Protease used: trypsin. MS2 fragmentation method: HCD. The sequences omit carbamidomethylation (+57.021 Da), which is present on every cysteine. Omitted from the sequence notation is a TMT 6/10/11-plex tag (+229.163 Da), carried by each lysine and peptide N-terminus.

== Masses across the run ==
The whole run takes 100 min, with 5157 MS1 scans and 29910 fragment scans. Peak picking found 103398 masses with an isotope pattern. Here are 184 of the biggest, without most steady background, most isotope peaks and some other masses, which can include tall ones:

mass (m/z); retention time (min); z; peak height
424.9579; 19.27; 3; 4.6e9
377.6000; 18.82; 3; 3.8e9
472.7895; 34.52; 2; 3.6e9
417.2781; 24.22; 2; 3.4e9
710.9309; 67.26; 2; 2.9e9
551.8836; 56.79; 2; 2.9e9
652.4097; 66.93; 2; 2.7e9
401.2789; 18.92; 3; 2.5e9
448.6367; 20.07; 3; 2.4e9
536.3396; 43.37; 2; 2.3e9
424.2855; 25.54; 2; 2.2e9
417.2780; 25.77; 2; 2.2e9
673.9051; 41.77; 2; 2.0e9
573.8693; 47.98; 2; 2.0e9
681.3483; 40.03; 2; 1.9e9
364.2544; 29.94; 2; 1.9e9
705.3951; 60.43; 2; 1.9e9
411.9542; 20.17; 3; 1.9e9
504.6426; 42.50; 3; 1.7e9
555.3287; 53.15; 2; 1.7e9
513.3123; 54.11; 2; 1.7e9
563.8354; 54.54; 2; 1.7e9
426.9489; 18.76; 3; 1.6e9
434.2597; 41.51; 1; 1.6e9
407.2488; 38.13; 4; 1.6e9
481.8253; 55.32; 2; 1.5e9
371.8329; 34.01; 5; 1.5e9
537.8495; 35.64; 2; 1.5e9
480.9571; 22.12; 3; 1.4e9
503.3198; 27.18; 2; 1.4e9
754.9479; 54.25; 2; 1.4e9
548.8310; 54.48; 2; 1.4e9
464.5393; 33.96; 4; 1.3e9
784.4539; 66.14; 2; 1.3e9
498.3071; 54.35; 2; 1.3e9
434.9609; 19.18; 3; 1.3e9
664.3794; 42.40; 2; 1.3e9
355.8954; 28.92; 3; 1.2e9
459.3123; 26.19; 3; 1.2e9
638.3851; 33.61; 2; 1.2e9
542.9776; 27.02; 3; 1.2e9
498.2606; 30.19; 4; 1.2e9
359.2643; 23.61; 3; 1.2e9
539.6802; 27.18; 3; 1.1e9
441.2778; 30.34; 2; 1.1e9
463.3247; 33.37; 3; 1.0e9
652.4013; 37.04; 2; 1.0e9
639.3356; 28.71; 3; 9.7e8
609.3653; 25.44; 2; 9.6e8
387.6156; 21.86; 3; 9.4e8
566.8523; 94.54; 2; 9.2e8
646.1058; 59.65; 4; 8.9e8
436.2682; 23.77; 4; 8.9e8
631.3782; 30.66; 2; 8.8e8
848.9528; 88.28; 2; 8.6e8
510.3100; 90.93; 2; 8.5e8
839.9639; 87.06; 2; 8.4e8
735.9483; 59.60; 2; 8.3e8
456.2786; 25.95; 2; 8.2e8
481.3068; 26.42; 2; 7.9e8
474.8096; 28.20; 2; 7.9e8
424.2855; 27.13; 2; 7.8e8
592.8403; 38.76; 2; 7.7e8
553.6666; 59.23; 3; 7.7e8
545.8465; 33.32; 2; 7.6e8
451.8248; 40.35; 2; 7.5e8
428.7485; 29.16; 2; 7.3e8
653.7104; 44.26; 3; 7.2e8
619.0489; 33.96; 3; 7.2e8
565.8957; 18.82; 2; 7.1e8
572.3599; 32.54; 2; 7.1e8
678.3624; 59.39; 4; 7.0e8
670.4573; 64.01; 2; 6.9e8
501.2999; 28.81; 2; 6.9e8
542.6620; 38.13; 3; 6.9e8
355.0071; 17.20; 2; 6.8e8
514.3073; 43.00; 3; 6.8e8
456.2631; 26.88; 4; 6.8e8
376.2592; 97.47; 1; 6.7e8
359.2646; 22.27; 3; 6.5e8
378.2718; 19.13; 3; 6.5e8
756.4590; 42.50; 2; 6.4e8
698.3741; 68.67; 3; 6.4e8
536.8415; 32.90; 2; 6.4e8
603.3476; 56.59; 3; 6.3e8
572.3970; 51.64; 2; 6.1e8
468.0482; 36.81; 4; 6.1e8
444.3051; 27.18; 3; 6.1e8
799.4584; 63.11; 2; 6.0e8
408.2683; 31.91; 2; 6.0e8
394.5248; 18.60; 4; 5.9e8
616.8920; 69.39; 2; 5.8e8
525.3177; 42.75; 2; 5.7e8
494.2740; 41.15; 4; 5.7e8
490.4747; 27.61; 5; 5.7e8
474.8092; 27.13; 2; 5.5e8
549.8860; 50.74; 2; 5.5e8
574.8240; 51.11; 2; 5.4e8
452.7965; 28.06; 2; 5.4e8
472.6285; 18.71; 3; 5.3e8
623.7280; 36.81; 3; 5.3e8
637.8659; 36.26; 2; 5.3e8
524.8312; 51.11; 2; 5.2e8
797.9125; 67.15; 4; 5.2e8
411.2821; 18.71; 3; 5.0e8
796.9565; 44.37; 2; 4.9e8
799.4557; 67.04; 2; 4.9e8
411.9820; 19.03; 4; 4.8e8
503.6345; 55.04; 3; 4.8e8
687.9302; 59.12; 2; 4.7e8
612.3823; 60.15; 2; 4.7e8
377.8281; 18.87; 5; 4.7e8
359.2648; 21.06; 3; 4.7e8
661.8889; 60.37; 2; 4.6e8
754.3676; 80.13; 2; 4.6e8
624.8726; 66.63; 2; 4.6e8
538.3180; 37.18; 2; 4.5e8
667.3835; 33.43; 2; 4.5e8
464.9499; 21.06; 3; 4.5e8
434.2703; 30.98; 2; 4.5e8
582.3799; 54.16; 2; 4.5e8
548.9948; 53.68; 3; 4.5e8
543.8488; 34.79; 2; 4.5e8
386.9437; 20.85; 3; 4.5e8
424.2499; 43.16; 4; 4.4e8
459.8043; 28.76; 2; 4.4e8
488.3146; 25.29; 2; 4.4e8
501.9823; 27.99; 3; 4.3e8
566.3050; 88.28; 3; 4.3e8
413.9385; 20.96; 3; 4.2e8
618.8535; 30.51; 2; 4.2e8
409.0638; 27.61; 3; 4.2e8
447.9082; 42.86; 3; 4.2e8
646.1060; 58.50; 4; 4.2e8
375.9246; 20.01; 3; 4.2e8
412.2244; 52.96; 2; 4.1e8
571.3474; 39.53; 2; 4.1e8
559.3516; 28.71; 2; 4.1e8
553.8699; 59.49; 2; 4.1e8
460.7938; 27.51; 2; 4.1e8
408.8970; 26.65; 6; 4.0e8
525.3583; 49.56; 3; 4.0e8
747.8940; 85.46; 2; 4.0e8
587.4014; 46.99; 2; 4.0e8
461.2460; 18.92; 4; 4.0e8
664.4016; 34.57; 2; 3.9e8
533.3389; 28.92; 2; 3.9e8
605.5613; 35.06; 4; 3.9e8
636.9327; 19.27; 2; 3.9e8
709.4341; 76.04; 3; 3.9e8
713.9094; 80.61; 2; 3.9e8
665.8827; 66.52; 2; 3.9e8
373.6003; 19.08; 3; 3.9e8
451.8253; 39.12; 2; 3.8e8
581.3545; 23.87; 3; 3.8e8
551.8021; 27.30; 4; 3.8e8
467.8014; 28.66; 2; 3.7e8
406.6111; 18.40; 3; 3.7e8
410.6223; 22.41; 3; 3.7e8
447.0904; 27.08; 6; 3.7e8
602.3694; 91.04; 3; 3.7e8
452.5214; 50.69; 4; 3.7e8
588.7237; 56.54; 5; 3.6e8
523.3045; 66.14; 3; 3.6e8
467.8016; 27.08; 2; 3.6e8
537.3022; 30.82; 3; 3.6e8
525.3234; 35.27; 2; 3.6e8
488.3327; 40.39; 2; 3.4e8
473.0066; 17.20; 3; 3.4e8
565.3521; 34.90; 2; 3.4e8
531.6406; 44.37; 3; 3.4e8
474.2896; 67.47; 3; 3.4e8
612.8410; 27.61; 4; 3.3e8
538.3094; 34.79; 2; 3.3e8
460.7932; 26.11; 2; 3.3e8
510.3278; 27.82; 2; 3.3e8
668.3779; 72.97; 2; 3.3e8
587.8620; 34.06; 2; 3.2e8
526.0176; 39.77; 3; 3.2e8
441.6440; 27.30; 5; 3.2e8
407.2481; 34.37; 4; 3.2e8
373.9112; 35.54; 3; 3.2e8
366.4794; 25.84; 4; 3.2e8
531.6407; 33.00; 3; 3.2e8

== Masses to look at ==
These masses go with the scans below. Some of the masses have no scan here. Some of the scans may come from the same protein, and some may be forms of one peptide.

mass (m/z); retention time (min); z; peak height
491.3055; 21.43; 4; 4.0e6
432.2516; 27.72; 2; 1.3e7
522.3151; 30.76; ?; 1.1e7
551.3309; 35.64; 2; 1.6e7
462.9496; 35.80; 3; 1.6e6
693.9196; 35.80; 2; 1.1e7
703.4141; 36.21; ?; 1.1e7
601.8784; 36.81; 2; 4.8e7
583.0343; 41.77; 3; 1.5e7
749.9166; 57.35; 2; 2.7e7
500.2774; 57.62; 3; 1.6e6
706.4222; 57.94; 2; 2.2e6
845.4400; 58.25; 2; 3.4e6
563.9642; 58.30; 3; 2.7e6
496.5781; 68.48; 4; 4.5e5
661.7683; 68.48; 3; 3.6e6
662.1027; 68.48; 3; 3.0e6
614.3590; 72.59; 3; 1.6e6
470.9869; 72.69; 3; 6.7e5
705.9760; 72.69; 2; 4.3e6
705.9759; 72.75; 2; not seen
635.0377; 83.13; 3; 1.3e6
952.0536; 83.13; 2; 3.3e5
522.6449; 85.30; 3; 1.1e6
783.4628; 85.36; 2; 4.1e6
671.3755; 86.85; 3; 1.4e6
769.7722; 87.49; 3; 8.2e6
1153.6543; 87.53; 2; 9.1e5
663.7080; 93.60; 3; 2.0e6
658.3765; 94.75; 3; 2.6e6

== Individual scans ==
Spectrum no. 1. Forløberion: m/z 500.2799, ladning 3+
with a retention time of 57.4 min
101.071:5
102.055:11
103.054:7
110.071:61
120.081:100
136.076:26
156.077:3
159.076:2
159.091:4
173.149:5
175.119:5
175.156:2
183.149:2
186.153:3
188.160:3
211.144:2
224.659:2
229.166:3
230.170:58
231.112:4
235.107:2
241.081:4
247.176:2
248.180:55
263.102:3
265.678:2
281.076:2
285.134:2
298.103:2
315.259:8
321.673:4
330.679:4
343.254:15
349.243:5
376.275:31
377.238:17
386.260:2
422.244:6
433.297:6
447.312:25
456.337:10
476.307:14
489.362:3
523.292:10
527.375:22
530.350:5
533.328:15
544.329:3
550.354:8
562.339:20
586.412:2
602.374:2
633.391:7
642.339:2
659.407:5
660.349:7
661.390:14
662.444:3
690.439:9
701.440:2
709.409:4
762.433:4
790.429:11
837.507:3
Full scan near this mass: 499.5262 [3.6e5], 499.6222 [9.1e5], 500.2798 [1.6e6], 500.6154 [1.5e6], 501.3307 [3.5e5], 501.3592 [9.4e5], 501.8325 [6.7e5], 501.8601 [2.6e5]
Top candidate: FVGQEFDAK
Confidence: secure
Explained peaks: 120.081 (F immonium); 230.170 (tag ion); 376.275 (y1+); 447.312 (y2+); 562.339 (y3+); 377.238 (b1+); 533.328 (b3+); 476.307 (b2+); 661.390 (b4+); 102.055 (E immonium); 790.429 (b5+); 633.391 (a4+); 101.071 (Q immonium); 349.243 (a1+); 762.433 (a5+); 709.409 (y4+); 544.329 (y3-H2O+)

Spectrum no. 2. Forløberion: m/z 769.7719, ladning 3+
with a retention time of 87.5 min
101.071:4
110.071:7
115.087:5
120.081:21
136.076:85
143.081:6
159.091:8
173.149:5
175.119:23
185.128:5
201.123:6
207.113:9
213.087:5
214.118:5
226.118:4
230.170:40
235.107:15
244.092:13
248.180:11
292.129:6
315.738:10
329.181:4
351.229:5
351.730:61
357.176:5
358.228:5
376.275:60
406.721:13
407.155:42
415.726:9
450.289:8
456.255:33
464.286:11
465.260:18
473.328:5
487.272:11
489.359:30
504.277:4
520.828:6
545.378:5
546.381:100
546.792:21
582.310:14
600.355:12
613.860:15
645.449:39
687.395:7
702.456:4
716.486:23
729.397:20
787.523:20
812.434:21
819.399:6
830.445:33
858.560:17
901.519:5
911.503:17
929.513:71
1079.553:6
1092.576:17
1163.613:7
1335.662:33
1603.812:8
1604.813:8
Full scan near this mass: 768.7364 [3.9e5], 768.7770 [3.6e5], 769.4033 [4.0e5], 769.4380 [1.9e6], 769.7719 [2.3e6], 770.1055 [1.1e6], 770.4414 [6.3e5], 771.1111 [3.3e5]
Top candidate: QEIETVYAGDIAAAVGLK with an M+1 precursor
Confidence: secure
Explained peaks: 546.381 (y3+); 136.076 (Y immonium); 929.513 (b6+); 376.275 (y1+); 407.155 (YAGD internal); 230.170 (tag ion); 645.449 (y4+); 1335.662 (b10+); 830.445 (b5+); 489.359 (y2+); 716.486 (y5+); 812.434 (b5-H2O+); 729.397 (b4+); 787.523 (y6+); 911.503 (b6-H2O+); 1092.576 (b7+); 858.560 (y7+); 235.107 (YA internal); 244.092 (AGD internal); 600.355 (b3+); 487.272 (b2+); 207.113 (YA-CO internal); 1163.613 (b8+); 292.129 (YAG internal); 201.123 (TV internal); 143.081 (AA internal); 185.128 (IA internal); 901.519 (y16-H2O++); 214.118 (AAA internal); 115.087 (AA-CO internal); 357.176 (AGDI internal); 358.228 (b1+); 101.071 (Q immonium)

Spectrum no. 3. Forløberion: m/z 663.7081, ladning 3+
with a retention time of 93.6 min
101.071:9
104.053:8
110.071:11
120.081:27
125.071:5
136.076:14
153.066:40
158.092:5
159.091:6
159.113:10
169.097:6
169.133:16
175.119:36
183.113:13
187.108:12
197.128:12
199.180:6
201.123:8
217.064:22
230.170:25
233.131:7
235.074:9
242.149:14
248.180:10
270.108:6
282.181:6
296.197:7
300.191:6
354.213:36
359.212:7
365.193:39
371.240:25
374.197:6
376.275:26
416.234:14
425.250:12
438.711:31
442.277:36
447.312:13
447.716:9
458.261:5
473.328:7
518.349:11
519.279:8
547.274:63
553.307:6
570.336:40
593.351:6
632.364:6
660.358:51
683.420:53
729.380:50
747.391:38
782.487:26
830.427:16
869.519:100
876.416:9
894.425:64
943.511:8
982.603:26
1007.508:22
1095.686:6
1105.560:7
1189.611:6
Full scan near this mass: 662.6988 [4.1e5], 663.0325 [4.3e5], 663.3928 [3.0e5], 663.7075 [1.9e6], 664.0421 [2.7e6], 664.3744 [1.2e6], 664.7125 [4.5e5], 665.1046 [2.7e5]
Top candidate: EGMLSM(ox)LLSVLQAPVR
Confidence: secure
Explained peaks: 869.519 (y8+); 894.425 (b6+); 547.274 (b3+); 683.420 (y6+); 660.358 (b4+); 729.380 (b5-H2O+); 570.336 (y5+); 747.391 (b5+); 354.213 (y3-NH3+); 442.277 (y4+); 175.119 (y1+); 782.487 (y7+); 982.603 (y9+); 371.240 (y3+); 230.170 (tag ion); 1007.508 (b7+); 217.064 (SM(ox)-H2O internal); 169.133 (PV-CO internal); 830.427 (b6-CH4SO+); 242.149 (LQ internal); 416.234 (b2+); 183.113 (LS-H2O internal); 197.128 (PV internal); 187.108 (SV internal); 425.250 (y4-NH3+); 159.113 (SV-CO internal); 876.416 (b6-H2O+); 235.074 (SM(ox) internal); 101.071 (Q immonium); 104.053 (M immonium); 519.279 (a3+); 943.511 (b7-CH4SO+); 201.123 (LS internal); 359.212 (b1+); 300.191 (LSV internal); 282.181 (LSV-H2O internal); 1095.686 (y10+); 553.307 (y5-NH3+); 1189.611 (b9-H2O+); 632.364 (a4+); 169.097 (AP internal); 158.092 (y1-NH3+)

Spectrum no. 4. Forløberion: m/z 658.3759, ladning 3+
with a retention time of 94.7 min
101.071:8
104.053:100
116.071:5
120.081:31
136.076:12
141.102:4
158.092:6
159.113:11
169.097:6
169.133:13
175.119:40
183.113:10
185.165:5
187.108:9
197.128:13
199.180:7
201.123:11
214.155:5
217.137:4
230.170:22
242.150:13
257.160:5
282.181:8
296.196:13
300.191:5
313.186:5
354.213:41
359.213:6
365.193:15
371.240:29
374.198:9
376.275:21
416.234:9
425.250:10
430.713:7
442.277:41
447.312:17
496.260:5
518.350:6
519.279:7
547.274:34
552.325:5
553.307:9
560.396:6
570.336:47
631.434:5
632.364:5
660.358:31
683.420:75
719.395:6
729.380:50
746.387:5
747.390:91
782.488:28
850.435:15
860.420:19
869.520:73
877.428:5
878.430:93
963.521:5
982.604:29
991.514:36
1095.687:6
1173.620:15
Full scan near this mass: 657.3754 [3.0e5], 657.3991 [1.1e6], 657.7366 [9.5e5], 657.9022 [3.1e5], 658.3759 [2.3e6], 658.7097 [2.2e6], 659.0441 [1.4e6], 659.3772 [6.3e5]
Compared with scan 3, the neutral mass is about 16.00 Da lighter. Recurring here: scan 3's y3+, y4+, y5+, y6+, y7+, y8+, y9+ and y10+. Moved by the same mass: scan 3's b6+ to 878.430, b7+ to 991.514.
Top candidate: EGMLSMLLSVLQAPVR
Confidence: secure
Explained peaks: 104.053 (M immonium); 878.430 (b6+); 747.390 (b5+); 683.420 (y6+); 869.520 (y8+); 729.380 (b5-H2O+); 570.336 (y5+); 354.213 (y3-NH3+); 442.277 (y4+); 175.119 (y1+); 991.514 (b7+); 547.274 (b3+); 660.358 (b4+); 371.240 (y3+); 982.604 (y9+); 782.488 (y7+); 230.170 (tag ion); 860.420 (b6-H2O+); 850.435 (a6+); 1173.620 (b9-H2O+); 242.150 (LQ internal); 169.133 (PV-CO internal); 197.128 (PV internal); 159.113 (SV-CO internal); 201.123 (LS internal); 183.113 (LS-H2O internal); 425.250 (y4-NH3+); 416.234 (b2+); 187.108 (SV internal); 553.307 (y5-NH3+); 282.181 (LSV-H2O internal); 101.071 (Q immonium); 519.279 (a3+); 359.213 (b1+); 158.092 (y1-NH3+); 1095.687 (y10+); 719.395 (a5+); 169.097 (AP internal); 257.160 (y2-NH3+); 300.191 (LSV internal); 313.186 (LQA internal); 963.521 (a7+); 632.364 (a4+); 214.155 (LQ-CO internal); 141.102 (AP-CO internal)

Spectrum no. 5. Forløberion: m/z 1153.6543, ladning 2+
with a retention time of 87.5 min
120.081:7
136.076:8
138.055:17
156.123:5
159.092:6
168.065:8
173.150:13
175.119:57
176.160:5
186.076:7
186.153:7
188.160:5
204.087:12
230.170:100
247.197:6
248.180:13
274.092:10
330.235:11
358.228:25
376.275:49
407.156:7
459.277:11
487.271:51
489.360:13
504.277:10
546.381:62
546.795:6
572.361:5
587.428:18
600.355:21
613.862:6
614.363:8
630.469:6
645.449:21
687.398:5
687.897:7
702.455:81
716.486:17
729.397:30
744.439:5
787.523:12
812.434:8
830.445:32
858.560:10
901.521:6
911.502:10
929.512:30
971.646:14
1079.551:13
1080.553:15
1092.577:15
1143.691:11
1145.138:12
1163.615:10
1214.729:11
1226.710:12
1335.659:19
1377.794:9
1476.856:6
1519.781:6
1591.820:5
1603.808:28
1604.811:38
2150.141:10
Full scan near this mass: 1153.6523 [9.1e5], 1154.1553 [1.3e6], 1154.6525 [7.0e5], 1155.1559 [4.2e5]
Top candidate: QEIETVYAGDIAAAVGLK
Confidence: secure
Explained peaks: 230.170 (tag ion); 546.381 (y3+); 487.271 (b2+); 376.275 (y1+); 830.445 (b5+); 929.512 (b6+); 729.397 (b4+); 358.228 (b1+); 600.355 (b3+); 645.449 (y4+); 1335.659 (b10+); 716.486 (y5+); 1092.577 (b7+); 971.646 (y8+); 489.360 (y2+); 787.523 (y6+); 1145.138 (prec-NH3++); 1143.691 (y10+); 330.235 (a1+); 1214.729 (y11+); 459.277 (a2+); 858.560 (y7+); 1163.615 (b8+); 911.502 (b6-H2O+); 1377.794 (y12+); 136.076 (Y immonium); 812.434 (b5-H2O+); 407.156 (YAGD internal); 901.521 (y16-H2O++); 1519.781 (b12+); 1476.856 (y13+)

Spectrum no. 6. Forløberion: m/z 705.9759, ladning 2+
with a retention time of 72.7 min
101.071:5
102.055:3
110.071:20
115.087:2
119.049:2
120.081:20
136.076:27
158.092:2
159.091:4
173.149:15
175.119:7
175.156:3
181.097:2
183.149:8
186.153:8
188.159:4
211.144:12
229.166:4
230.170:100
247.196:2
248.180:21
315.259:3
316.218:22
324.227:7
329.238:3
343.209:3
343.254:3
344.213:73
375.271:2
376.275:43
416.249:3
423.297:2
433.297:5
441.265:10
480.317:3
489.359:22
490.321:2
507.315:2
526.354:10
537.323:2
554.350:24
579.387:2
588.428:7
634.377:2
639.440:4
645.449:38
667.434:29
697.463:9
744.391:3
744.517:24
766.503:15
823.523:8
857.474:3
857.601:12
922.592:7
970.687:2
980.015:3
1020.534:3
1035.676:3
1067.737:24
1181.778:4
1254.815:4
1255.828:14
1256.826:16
Top candidate: NPLLVGVLK
Confidence: secure
Explained peaks: 230.170 (tag ion); 344.213 (b1+); 376.275 (y1+); 645.449 (y4+); 667.434 (b4+); 1067.737 (y8+); 744.517 (y5+); 554.350 (b3+); 489.359 (y2+); 316.218 (a1+); 766.503 (b5+); 857.601 (y6+); 211.144 (PL internal); 441.265 (b2+); 526.354 (a3+); 697.463 (prec-NH3++); 823.523 (b6+); 183.149 (PL-CO internal); 588.428 (y3+); 922.592 (b7+); 324.227 (PLL internal); 639.440 (a4+); 1035.676 (b8+); 480.317 (PLLVG internal); 423.297 (PLLV internal); 970.687 (y7+); 537.323 (b3-NH3+); 579.387 (PLLVGV internal)

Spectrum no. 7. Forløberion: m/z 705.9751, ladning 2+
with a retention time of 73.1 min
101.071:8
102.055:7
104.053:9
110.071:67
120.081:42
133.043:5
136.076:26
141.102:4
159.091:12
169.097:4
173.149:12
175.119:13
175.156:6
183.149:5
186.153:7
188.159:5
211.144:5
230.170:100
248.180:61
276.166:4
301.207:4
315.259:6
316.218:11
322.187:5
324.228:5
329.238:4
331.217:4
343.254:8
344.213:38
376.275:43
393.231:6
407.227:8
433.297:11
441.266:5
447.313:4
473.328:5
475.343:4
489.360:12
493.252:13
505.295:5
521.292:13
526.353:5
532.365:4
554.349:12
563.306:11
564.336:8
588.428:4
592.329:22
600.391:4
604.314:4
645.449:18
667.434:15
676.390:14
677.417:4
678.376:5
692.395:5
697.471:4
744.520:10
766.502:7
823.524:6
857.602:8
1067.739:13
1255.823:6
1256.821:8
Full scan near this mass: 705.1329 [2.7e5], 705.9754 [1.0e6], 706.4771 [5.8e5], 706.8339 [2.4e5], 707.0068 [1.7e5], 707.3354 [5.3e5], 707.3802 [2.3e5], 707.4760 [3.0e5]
Same precursor as scan 6 and at about the same time. The peaks in common include scan 6's b6+, y1+, y2+, y3+, y4+, y5+, y6+ and y8+.
Top candidate: NPLLVGVLK
Confidence: secure
Explained peaks: 230.170 (tag ion); 376.275 (y1+); 344.213 (b1+); 645.449 (y4+); 667.434 (b4+); 1067.739 (y8+); 489.360 (y2+); 554.349 (b3+); 316.218 (a1+); 744.520 (y5+); 857.602 (y6+); 766.502 (b5+); 823.524 (b6+); 526.353 (a3+); 441.266 (b2+); 324.228 (PLL internal); 588.428 (y3+)

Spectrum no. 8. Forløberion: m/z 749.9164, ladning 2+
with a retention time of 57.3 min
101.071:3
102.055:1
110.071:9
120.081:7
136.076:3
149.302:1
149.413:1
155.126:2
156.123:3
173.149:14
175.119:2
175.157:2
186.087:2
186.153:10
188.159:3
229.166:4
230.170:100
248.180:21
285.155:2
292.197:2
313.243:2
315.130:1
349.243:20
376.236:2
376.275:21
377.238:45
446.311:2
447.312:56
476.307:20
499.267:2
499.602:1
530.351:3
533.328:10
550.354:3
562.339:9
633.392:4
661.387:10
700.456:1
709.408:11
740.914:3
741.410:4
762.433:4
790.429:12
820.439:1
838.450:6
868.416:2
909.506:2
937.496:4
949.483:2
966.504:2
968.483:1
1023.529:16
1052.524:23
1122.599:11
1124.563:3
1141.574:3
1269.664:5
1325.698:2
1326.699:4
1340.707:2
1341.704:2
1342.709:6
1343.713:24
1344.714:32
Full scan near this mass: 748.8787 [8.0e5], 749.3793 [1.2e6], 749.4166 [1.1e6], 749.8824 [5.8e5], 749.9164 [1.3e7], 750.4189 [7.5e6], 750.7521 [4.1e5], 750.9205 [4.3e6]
Same neutral mass as scan 1, in a different charge state and at about the same time. The peaks in common include that scan's b2+, b3+, b4+, b5+, y1+, y2+, y3+ and y4+.
Top candidate: FVGQEFDAK
Confidence: secure
Explained peaks: 230.170 (tag ion); 447.312 (y2+); 377.238 (b1+); 1052.524 (b7+); 376.275 (y1+); 476.307 (b2+); 349.243 (a1+); 1023.529 (y7+); 790.429 (b5+); 709.408 (y4+); 1122.599 (y8+); 533.328 (b3+); 661.387 (b4+); 562.339 (y3+); 120.081 (F immonium); 838.450 (y5+); 633.392 (a4+); 762.433 (a5+); 741.410 (prec-NH3++); 937.496 (b6+); 740.914 (prec-H2O++); 101.071 (Q immonium); 186.087 (GQ internal); 966.504 (y6+); 949.483 (y6-NH3+); 285.155 (VGQ internal); 909.506 (a6+); 820.439 (y5-H2O+); 102.055 (E immonium); 315.130 (GQE internal)

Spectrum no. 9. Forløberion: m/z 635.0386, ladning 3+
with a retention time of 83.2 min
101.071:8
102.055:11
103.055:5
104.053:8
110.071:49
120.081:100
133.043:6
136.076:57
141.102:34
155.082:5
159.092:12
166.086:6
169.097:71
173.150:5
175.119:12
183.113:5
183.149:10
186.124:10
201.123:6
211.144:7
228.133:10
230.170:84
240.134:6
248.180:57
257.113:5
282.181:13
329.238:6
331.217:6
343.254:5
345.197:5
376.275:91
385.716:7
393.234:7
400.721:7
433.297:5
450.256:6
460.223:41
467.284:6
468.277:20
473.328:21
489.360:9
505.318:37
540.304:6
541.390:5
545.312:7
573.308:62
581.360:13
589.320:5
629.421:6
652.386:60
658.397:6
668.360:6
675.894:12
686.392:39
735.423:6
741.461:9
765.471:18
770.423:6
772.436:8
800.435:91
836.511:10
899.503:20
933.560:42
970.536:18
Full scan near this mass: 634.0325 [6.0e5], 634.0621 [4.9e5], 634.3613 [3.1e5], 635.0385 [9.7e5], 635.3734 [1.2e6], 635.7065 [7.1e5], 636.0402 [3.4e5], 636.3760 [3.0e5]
Top candidate: DDIINVAPAIFEK
Confidence: secure
Explained peaks: 120.081 (F immonium); 800.435 (b5+); 376.275 (y1+); 230.170 (tag ion); 169.097 (AP internal); 573.308 (b3+); 652.386 (y3+); 933.560 (y6+); 460.223 (b2+); 686.392 (b4+); 505.318 (y2+); 141.102 (AP-CO internal); 899.503 (b6+); 970.536 (b7+); 765.471 (y4+); 282.181 (PAI internal); 102.055 (E immonium); 836.511 (y5+); 228.133 (IN internal); 772.436 (a5+); 545.312 (a3+); 467.284 (y6++); 658.397 (a4+); 240.134 (APA internal); 345.197 (b1+)

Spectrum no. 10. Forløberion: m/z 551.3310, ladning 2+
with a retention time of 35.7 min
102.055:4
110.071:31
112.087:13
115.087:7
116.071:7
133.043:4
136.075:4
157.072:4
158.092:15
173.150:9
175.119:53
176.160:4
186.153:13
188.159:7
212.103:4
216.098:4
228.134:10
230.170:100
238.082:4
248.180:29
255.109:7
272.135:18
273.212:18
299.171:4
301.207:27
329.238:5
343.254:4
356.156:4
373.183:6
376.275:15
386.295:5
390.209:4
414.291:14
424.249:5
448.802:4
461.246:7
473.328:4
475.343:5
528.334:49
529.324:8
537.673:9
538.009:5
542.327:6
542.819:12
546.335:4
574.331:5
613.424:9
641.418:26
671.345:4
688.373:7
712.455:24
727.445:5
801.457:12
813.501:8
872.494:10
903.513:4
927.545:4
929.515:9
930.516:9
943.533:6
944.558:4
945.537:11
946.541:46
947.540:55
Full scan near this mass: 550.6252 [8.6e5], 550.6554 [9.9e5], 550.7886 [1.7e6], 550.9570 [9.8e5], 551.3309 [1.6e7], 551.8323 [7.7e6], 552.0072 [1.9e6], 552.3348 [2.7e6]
Top candidate: ALNLATNR
Confidence: secure
Explained peaks: 230.170 (tag ion); 175.119 (y1+); 528.334 (b3+); 301.207 (b1+); 641.418 (b4+); 712.455 (b5+); 272.135 (y2-NH3+); 273.212 (a1+); 158.092 (y1-NH3+); 414.291 (b2+); 112.087 (R-NH3 immonium); 542.819 (prec-NH3++); 801.457 (y7+); 613.424 (a4+); 813.501 (b6+); 688.373 (y6+); 461.246 (y4+); 373.183 (y3-NH3+); 542.327 (prec-H2O++); 574.331 (y5+); 386.295 (a2+); 671.345 (y6-NH3+); 927.545 (b7+); 299.171 (NLA internal); 390.209 (y3+)

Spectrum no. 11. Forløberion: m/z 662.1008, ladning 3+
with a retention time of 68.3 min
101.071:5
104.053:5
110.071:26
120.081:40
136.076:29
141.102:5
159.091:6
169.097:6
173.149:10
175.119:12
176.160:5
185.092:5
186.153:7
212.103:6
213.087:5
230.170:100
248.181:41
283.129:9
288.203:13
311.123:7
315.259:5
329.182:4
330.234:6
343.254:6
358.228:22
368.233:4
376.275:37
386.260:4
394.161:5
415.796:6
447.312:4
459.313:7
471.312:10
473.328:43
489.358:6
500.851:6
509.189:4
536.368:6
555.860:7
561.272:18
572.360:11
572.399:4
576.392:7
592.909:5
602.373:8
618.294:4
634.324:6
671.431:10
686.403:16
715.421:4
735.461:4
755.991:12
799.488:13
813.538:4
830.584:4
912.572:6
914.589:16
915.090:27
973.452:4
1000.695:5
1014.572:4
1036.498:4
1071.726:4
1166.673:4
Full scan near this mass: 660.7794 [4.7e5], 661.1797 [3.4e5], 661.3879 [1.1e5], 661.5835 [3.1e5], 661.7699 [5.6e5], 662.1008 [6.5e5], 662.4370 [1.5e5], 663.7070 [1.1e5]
Top candidate: QITNILAGIKPK with an M+1 precursor
Confidence: secure
Explained peaks: 230.170 (tag ion); 473.328 (y2+); 376.275 (y1+); 358.228 (b1+); 686.403 (b4+); 799.488 (b5+); 755.991 (b10++); 572.360 (b3+); 471.312 (b2+); 500.851 (y5++); 330.234 (a1+); 912.572 (b6+); 415.796 (y3++); 536.368 (y6++); 592.909 (y7++); 1000.695 (y5+); 101.071 (Q immonium); 813.538 (y11++); 1071.726 (y6+); 830.584 (y3+); 329.182 (ITN internal)

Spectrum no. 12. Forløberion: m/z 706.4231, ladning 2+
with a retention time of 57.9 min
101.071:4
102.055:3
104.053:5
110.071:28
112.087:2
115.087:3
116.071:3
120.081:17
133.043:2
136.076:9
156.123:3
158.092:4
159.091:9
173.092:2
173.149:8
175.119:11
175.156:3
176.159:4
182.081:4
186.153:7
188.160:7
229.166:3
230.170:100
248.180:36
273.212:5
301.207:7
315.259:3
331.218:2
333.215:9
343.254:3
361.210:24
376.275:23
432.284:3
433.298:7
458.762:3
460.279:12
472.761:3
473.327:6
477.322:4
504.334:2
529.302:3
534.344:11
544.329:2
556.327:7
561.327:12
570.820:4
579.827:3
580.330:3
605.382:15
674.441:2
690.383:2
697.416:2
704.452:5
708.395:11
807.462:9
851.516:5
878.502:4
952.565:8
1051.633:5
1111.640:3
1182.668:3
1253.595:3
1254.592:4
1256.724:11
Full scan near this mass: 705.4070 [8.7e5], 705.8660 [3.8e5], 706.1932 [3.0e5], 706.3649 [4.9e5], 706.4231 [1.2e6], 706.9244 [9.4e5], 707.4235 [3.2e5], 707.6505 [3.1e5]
Top candidate: MVTFVAGTK
Confidence: secure
Explained peaks: 230.170 (tag ion); 361.210 (b1+); 376.275 (y1+); 120.081 (F immonium); 605.382 (y4+); 561.327 (b3+); 460.279 (b2+); 708.395 (b4+); 534.344 (y3+); 807.462 (b5+); 333.215 (a1+); 952.565 (y7+); 1051.633 (y8+); 704.452 (y5+); 851.516 (y6+); 104.053 (M immonium); 878.502 (b6+); 477.322 (y2+); 432.284 (a2+); 697.416 (prec-H2O++); 690.383 (b4-H2O+)

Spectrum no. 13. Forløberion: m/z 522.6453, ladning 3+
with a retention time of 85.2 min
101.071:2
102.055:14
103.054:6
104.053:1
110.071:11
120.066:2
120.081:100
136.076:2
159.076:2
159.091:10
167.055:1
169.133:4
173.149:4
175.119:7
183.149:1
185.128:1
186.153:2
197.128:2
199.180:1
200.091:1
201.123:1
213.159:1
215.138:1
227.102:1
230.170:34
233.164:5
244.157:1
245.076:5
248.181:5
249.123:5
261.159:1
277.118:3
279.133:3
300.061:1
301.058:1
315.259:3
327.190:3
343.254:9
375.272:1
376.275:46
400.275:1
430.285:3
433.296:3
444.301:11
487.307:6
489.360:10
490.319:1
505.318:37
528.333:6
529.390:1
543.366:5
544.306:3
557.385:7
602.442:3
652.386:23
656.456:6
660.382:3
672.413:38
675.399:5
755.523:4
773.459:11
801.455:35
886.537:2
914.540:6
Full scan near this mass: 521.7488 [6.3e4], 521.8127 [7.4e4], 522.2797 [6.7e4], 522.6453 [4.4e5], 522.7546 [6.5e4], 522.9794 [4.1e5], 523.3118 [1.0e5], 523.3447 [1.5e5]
Top candidate: LTLDELFEK
Confidence: secure
Explained peaks: 120.081 (F immonium); 376.275 (y1+); 672.413 (b4+); 505.318 (y2+); 801.455 (b5+); 230.170 (tag ion); 652.386 (y3+); 102.055 (E immonium); 444.301 (b2+); 773.459 (a5+); 343.254 (b1+); 557.385 (b3+); 487.307 (y2-H2O+); 914.540 (b6+); 233.164 (LF-CO internal); 249.123 (FE-CO internal); 245.076 (DE internal); 315.259 (a1+); 277.118 (FE internal); 197.128 (TL-H2O internal); 261.159 (LF internal); 215.138 (TL internal); 244.157 (y2-H2O++); 529.390 (a3+)

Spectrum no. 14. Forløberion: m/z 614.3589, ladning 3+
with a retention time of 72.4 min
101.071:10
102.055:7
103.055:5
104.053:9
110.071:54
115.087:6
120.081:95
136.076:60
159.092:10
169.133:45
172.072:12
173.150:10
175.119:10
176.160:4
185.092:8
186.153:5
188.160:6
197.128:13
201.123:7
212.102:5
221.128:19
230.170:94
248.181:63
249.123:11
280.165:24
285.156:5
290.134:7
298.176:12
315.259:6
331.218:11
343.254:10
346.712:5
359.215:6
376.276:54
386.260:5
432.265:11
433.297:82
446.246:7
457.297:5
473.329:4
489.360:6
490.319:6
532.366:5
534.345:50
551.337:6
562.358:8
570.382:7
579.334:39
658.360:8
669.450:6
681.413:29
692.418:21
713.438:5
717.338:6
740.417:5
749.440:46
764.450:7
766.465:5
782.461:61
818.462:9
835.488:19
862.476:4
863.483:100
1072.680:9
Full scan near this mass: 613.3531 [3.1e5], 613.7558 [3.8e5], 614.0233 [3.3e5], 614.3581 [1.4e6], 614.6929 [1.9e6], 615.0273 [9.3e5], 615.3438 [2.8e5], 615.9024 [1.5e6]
Top candidate: TTFLGNPVTFTGK
Confidence: secure
Explained peaks: 863.483 (b6+); 120.081 (F immonium); 230.170 (tag ion); 433.297 (y2+); 782.461 (y5+); 376.276 (y1+); 534.345 (y3+); 749.440 (b5+); 169.133 (PV-CO internal); 579.334 (b3+); 681.413 (y4+); 280.165 (PVT-H2O internal); 692.418 (b4+); 835.488 (a6+); 221.128 (TF-CO internal); 197.128 (PV internal); 298.176 (PVT internal); 172.072 (GN internal); 331.218 (b1+); 432.265 (b2+); 249.123 (TF internal); 764.450 (y5-H2O+); 201.123 (VT internal); 551.337 (a3+); 285.156 (LGN internal); 212.102 (NP internal)

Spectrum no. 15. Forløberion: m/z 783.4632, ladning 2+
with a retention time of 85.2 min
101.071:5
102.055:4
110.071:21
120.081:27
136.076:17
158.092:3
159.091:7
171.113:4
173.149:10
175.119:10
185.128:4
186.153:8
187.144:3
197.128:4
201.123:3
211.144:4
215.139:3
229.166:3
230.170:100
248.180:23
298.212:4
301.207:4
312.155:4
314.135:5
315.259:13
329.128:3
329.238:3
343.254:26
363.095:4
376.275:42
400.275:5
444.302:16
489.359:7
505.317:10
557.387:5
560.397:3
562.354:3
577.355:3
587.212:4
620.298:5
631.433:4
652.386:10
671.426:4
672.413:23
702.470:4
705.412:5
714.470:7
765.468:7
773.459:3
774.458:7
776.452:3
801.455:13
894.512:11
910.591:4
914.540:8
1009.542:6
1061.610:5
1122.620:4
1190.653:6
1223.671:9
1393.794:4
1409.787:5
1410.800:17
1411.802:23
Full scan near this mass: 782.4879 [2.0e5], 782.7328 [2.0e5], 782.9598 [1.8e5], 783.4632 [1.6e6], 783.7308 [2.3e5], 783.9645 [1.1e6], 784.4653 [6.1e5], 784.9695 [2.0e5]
The same neutral mass as scan 13, in a different charge state and at about the same time. Recurring here: scan 13's b2+, b3+, b4+, b5+, b6+, y1+, y2+ and y3+.
Top candidate: LTLDELFEK
Confidence: secure
Explained peaks: 230.170 (tag ion); 376.275 (y1+); 120.081 (F immonium); 343.254 (b1+); 672.413 (b4+); 444.302 (b2+); 801.455 (b5+); 315.259 (a1+); 894.512 (y5+); 505.317 (y2+); 652.386 (y3+); 1223.671 (y8+); 914.540 (b6+); 774.458 (prec-H2O++); 765.468 (y4+); 1009.542 (y6+); 1190.653 (b8+); 1061.610 (b7+); 557.387 (b3+); 102.055 (E immonium); 1122.620 (y7+); 773.459 (a5+)

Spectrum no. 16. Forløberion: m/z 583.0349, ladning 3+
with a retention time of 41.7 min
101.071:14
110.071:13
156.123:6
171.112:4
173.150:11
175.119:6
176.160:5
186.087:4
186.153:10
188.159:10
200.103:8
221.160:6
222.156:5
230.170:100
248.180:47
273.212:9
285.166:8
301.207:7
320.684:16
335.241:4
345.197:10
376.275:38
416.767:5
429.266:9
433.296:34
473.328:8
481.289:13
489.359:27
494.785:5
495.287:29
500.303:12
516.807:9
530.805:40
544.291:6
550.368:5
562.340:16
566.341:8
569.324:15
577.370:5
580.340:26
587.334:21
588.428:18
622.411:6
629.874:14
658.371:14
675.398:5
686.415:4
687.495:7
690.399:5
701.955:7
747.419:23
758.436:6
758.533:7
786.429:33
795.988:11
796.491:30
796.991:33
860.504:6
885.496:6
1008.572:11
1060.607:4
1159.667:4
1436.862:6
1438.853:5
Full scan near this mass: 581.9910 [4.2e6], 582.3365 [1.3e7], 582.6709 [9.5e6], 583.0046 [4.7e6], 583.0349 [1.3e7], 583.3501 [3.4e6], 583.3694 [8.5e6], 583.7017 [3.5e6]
Top candidate: DKGTEAVVLK
Confidence: secure
Explained peaks: 230.170 (tag ion); 530.805 (b6++); 376.275 (y1+); 495.287 (b5++); 489.359 (y2+); 580.340 (b7++); 588.428 (y3+); 629.874 (b8++); 345.197 (b1+); 701.955 (y9++); 687.495 (y4+); 758.533 (y5+); 1159.667 (b7+); 1060.607 (b6+); 686.415 (b9++)
Probably co-isolated: AAGASAQVLGQEGK/3 at m/z 582.34, with 429.266 (b3+); 433.296 (y2+); 500.303 (b4+); 562.340 (y3+); 587.334 (b5+); 658.371 (b6+); 690.399 (y4+); 747.419 (y5+); 786.429 (b7+); 860.504 (y6+); 885.496 (b8+)

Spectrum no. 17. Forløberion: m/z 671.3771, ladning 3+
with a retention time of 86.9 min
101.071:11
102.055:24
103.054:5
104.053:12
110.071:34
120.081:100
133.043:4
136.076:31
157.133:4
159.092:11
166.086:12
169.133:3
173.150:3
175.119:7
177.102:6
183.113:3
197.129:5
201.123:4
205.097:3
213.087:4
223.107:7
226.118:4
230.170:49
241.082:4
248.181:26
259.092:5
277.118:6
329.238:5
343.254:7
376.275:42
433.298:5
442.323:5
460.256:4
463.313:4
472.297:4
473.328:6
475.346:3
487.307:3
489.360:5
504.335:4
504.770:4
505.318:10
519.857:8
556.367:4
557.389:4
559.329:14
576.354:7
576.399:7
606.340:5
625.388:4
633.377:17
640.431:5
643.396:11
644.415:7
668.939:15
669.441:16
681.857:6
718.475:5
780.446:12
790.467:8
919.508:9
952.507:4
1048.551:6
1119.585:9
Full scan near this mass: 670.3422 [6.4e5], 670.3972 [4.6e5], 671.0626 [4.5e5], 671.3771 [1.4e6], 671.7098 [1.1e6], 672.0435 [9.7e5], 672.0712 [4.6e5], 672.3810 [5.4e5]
Top candidate: VNLSFEEAIFGAEK
Confidence: secure
Explained peaks: 120.081 (F immonium); 230.170 (tag ion); 376.275 (y1+); 102.055 (E immonium); 633.377 (y4+); 559.329 (y3-NH3+); 780.446 (y5+); 643.396 (b4+); 505.318 (y2+); 1119.585 (b8+); 919.508 (b6+); 790.467 (b5+); 576.354 (y3+); 1048.551 (b7+); 329.238 (b1+); 556.367 (b3+); 625.388 (b4-H2O+); 487.307 (y2-H2O+)

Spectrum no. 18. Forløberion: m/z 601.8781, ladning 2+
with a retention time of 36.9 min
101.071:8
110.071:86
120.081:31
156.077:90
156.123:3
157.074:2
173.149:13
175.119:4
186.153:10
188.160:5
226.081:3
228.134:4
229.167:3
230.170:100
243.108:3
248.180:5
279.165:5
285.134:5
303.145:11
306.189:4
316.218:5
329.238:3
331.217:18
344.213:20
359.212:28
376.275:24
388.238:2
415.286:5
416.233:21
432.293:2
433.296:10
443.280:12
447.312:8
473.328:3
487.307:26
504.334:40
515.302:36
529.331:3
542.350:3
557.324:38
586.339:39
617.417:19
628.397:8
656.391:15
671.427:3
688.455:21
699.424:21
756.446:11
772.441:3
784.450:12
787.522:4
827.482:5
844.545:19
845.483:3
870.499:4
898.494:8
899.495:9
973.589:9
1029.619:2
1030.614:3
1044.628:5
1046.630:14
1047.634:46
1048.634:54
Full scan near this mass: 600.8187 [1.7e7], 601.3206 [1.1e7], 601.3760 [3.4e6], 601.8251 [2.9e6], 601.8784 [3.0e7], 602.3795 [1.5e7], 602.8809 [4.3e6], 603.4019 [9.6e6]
Top candidate: EGVAIGAK
Confidence: secure
Explained peaks: 230.170 (tag ion); 504.334 (y3+); 586.339 (b4+); 515.302 (b3+); 359.212 (b1+); 487.307 (a3+); 376.275 (y1+); 416.233 (b2+); 699.424 (b5+); 688.455 (y5+); 844.545 (y7+); 617.417 (y4+); 331.217 (a1+); 756.446 (b6+); 447.312 (y2+); 827.482 (b7+); 228.134 (GVA internal); 787.522 (y6+); 671.427 (y5-NH3+); 388.238 (a2+)

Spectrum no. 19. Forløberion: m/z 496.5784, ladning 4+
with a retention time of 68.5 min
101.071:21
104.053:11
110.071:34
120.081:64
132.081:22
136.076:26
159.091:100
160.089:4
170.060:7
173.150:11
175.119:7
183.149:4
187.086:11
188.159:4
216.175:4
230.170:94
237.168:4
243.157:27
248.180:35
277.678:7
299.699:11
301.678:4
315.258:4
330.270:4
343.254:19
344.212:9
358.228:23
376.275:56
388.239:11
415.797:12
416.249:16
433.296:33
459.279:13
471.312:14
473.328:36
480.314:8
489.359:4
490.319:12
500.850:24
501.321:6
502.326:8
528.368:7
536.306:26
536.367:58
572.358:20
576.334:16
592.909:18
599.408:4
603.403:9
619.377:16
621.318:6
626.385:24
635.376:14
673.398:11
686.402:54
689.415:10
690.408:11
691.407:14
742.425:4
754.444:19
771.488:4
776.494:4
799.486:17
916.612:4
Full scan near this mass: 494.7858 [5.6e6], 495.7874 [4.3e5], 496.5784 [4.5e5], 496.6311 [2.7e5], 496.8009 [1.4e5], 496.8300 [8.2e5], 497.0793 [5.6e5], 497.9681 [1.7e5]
Top candidate: QITNILAGIKPK
Confidence: secure
Explained peaks: 230.170 (tag ion); 536.367 (y6++); 376.275 (y1+); 686.402 (b4+); 473.328 (y2+); 500.850 (y5++); 358.228 (b1+); 101.071 (Q immonium); 572.358 (b3+); 592.909 (y7++); 799.486 (b5+); 471.312 (b2+); 415.797 (y3++); 528.368 (GIK internal); 237.168 (y2++); 599.408 (AGIK internal); 771.488 (a5+)

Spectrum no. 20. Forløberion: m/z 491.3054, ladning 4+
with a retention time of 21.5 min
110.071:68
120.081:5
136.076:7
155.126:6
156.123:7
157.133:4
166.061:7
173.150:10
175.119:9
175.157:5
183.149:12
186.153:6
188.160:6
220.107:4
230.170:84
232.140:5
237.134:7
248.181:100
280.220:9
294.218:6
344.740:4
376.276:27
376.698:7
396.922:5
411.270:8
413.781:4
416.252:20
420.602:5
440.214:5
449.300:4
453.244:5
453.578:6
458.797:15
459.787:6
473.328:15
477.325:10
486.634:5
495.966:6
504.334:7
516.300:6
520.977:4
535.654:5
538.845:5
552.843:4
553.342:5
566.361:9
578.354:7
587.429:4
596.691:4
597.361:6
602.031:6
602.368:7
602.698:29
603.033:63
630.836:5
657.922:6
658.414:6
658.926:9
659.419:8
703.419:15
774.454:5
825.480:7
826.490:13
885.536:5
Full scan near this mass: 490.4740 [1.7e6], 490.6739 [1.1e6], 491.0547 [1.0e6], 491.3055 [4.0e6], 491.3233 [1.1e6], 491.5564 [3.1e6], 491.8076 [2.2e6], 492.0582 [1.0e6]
Top candidate: KEDKAPETK
Confidence: probable
Explained peaks: 230.170 (tag ion); 376.276 (y1+); 416.252 (b3++); 703.419 (y4+); 477.325 (y2+); 566.361 (y6++); 294.218 (b1++); 495.966 (b7+++); 420.602 (b5+++); 396.922 (b4+++); 774.454 (y5+); 587.429 (b1+)

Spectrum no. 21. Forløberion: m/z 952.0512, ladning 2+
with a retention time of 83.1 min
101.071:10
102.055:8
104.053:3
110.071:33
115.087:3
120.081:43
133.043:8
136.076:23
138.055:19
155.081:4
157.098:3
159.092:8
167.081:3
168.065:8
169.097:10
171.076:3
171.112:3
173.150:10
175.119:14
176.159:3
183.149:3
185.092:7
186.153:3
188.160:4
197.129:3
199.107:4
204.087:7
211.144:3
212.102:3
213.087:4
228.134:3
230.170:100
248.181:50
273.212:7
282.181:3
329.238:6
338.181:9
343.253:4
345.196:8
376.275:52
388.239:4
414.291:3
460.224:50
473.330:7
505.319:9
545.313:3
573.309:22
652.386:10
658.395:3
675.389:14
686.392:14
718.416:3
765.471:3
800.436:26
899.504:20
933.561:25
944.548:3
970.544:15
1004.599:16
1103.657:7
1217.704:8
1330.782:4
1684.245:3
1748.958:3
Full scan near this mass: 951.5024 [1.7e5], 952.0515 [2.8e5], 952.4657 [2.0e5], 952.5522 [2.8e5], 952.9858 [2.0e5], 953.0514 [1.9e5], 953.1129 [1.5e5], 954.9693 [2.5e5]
Same neutral mass as scan 9, at another charge and at about the same time. The peaks in common include scan 9's b5+, b6+, b7+, y1+, y2+, y3+, y4+ and y6+.
Top candidate: DDIINVAPAIFEK
Confidence: secure
Explained peaks: 230.170 (tag ion); 376.275 (y1+); 460.224 (b2+); 120.081 (F immonium); 800.436 (b5+); 933.561 (y6+); 573.309 (b3+); 899.504 (b6+); 1004.599 (y7+); 970.544 (b7+); 686.392 (b4+); 169.097 (AP internal); 652.386 (y3+); 505.319 (y2+); 1217.704 (y9+); 102.055 (E immonium); 345.196 (b1+); 1103.657 (y8+); 1330.782 (y10+); 282.181 (PAI internal); 228.134 (IN internal); 545.313 (a3+); 658.395 (a4+); 765.471 (y4+); 171.112 (VA internal)

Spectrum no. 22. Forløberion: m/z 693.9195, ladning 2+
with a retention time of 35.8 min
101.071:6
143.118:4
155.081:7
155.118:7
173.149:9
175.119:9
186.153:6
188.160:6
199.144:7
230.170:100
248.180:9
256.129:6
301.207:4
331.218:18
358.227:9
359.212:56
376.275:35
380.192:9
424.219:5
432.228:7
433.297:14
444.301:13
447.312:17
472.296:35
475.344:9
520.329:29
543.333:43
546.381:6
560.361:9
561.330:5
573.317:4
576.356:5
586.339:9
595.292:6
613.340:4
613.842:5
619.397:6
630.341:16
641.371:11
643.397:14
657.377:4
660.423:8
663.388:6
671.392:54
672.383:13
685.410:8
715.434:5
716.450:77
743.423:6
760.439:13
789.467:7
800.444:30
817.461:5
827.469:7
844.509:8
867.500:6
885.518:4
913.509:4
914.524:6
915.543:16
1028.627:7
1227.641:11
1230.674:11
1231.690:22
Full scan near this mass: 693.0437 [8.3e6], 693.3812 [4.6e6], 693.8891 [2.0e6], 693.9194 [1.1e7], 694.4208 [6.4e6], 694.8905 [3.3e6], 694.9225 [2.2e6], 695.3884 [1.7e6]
Top candidate: EIAQPVSGK
Confidence: secure
Explained peaks: 230.170 (tag ion); 716.450 (y5+); 359.212 (b1+); 671.392 (b4+); 543.333 (b3+); 376.275 (y1+); 472.296 (b2+); 520.329 (y3+); 331.218 (a1+); 915.543 (y7+); 643.397 (a4+); 433.297 (y2+); 444.301 (a2+); 844.509 (y6+); 685.410 (prec-NH3++); 1028.627 (y8+); 619.397 (y4+); 101.071 (Q immonium)

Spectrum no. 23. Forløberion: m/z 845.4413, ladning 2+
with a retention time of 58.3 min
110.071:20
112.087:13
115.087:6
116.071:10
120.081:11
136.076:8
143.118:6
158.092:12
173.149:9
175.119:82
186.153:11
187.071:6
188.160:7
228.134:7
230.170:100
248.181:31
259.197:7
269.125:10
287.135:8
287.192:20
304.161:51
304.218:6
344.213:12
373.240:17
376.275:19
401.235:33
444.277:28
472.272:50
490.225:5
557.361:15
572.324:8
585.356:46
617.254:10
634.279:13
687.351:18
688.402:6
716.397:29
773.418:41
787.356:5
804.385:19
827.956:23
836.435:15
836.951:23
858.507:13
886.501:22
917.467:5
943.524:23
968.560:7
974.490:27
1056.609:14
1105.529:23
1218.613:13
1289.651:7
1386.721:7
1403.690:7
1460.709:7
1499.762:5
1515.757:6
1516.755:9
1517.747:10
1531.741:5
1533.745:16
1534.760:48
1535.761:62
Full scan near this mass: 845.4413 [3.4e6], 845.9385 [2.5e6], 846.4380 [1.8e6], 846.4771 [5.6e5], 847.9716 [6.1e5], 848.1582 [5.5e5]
Top candidate: GNALMGIGIGSGEER
Confidence: secure
Explained peaks: 230.170 (tag ion); 175.119 (y1+); 304.161 (y2+); 472.272 (b3+); 585.356 (b4+); 773.418 (b6+); 401.235 (b2+); 716.397 (b5+); 444.277 (a3+); 974.490 (y10+); 1105.529 (y11+); 943.524 (b8+); 886.501 (b7+); 287.192 (b1+); 804.385 (y8+); 373.240 (a2+); 557.361 (a4+); 836.435 (prec-H2O++); 1056.609 (b9+); 1218.613 (y12+); 858.507 (a7+); 634.279 (y6+); 112.087 (R-NH3 immonium); 158.092 (y1-NH3+); 1517.747 (b14+ 2nd isotope); 617.254 (y6-NH3+); 1516.755 (b14+ isotope); 287.135 (y2-NH3+); 1403.690 (y14+); 1386.721 (b13+); 228.134 (GIG internal); 1289.651 (y13+); 259.197 (a1+); 688.402 (a5+); 187.071 (GE internal); 1515.757 (b14+); 917.467 (y9+); 490.225 (y4+); 787.356 (y8-NH3+)

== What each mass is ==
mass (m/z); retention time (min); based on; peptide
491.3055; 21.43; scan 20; KEDKAPETK
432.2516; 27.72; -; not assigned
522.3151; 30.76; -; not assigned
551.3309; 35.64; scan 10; ALNLATNR
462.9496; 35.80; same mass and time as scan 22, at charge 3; EIAQPVSGK
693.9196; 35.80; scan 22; EIAQPVSGK
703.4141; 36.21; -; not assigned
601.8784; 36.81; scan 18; EGVAIGAK
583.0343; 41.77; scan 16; DKGTEAVVLK
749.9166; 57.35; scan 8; FVGQEFDAK
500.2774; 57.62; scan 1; FVGQEFDAK
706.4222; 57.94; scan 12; MVTFVAGTK
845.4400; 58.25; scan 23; GNALMGIGIGSGEER
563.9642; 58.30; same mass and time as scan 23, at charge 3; GNALMGIGIGSGEER
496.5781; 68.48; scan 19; QITNILAGIKPK
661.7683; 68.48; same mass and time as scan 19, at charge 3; QITNILAGIKPK
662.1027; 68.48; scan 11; QITNILAGIKPK with an M+1 precursor
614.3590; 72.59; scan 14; TTFLGNPVTFTGK
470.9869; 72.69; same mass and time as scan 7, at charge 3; NPLLVGVLK
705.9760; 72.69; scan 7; NPLLVGVLK
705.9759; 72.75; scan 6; NPLLVGVLK
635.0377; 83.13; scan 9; DDIINVAPAIFEK
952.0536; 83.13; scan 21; DDIINVAPAIFEK
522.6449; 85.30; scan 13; LTLDELFEK
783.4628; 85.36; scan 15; LTLDELFEK
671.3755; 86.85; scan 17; VNLSFEEAIFGAEK
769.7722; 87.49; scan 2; QEIETVYAGDIAAAVGLK with an M+1 precursor
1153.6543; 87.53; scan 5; QEIETVYAGDIAAAVGLK
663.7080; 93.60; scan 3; EGMLSM(ox)LLSVLQAPVR
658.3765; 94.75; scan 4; EGMLSMLLSVLQAPVR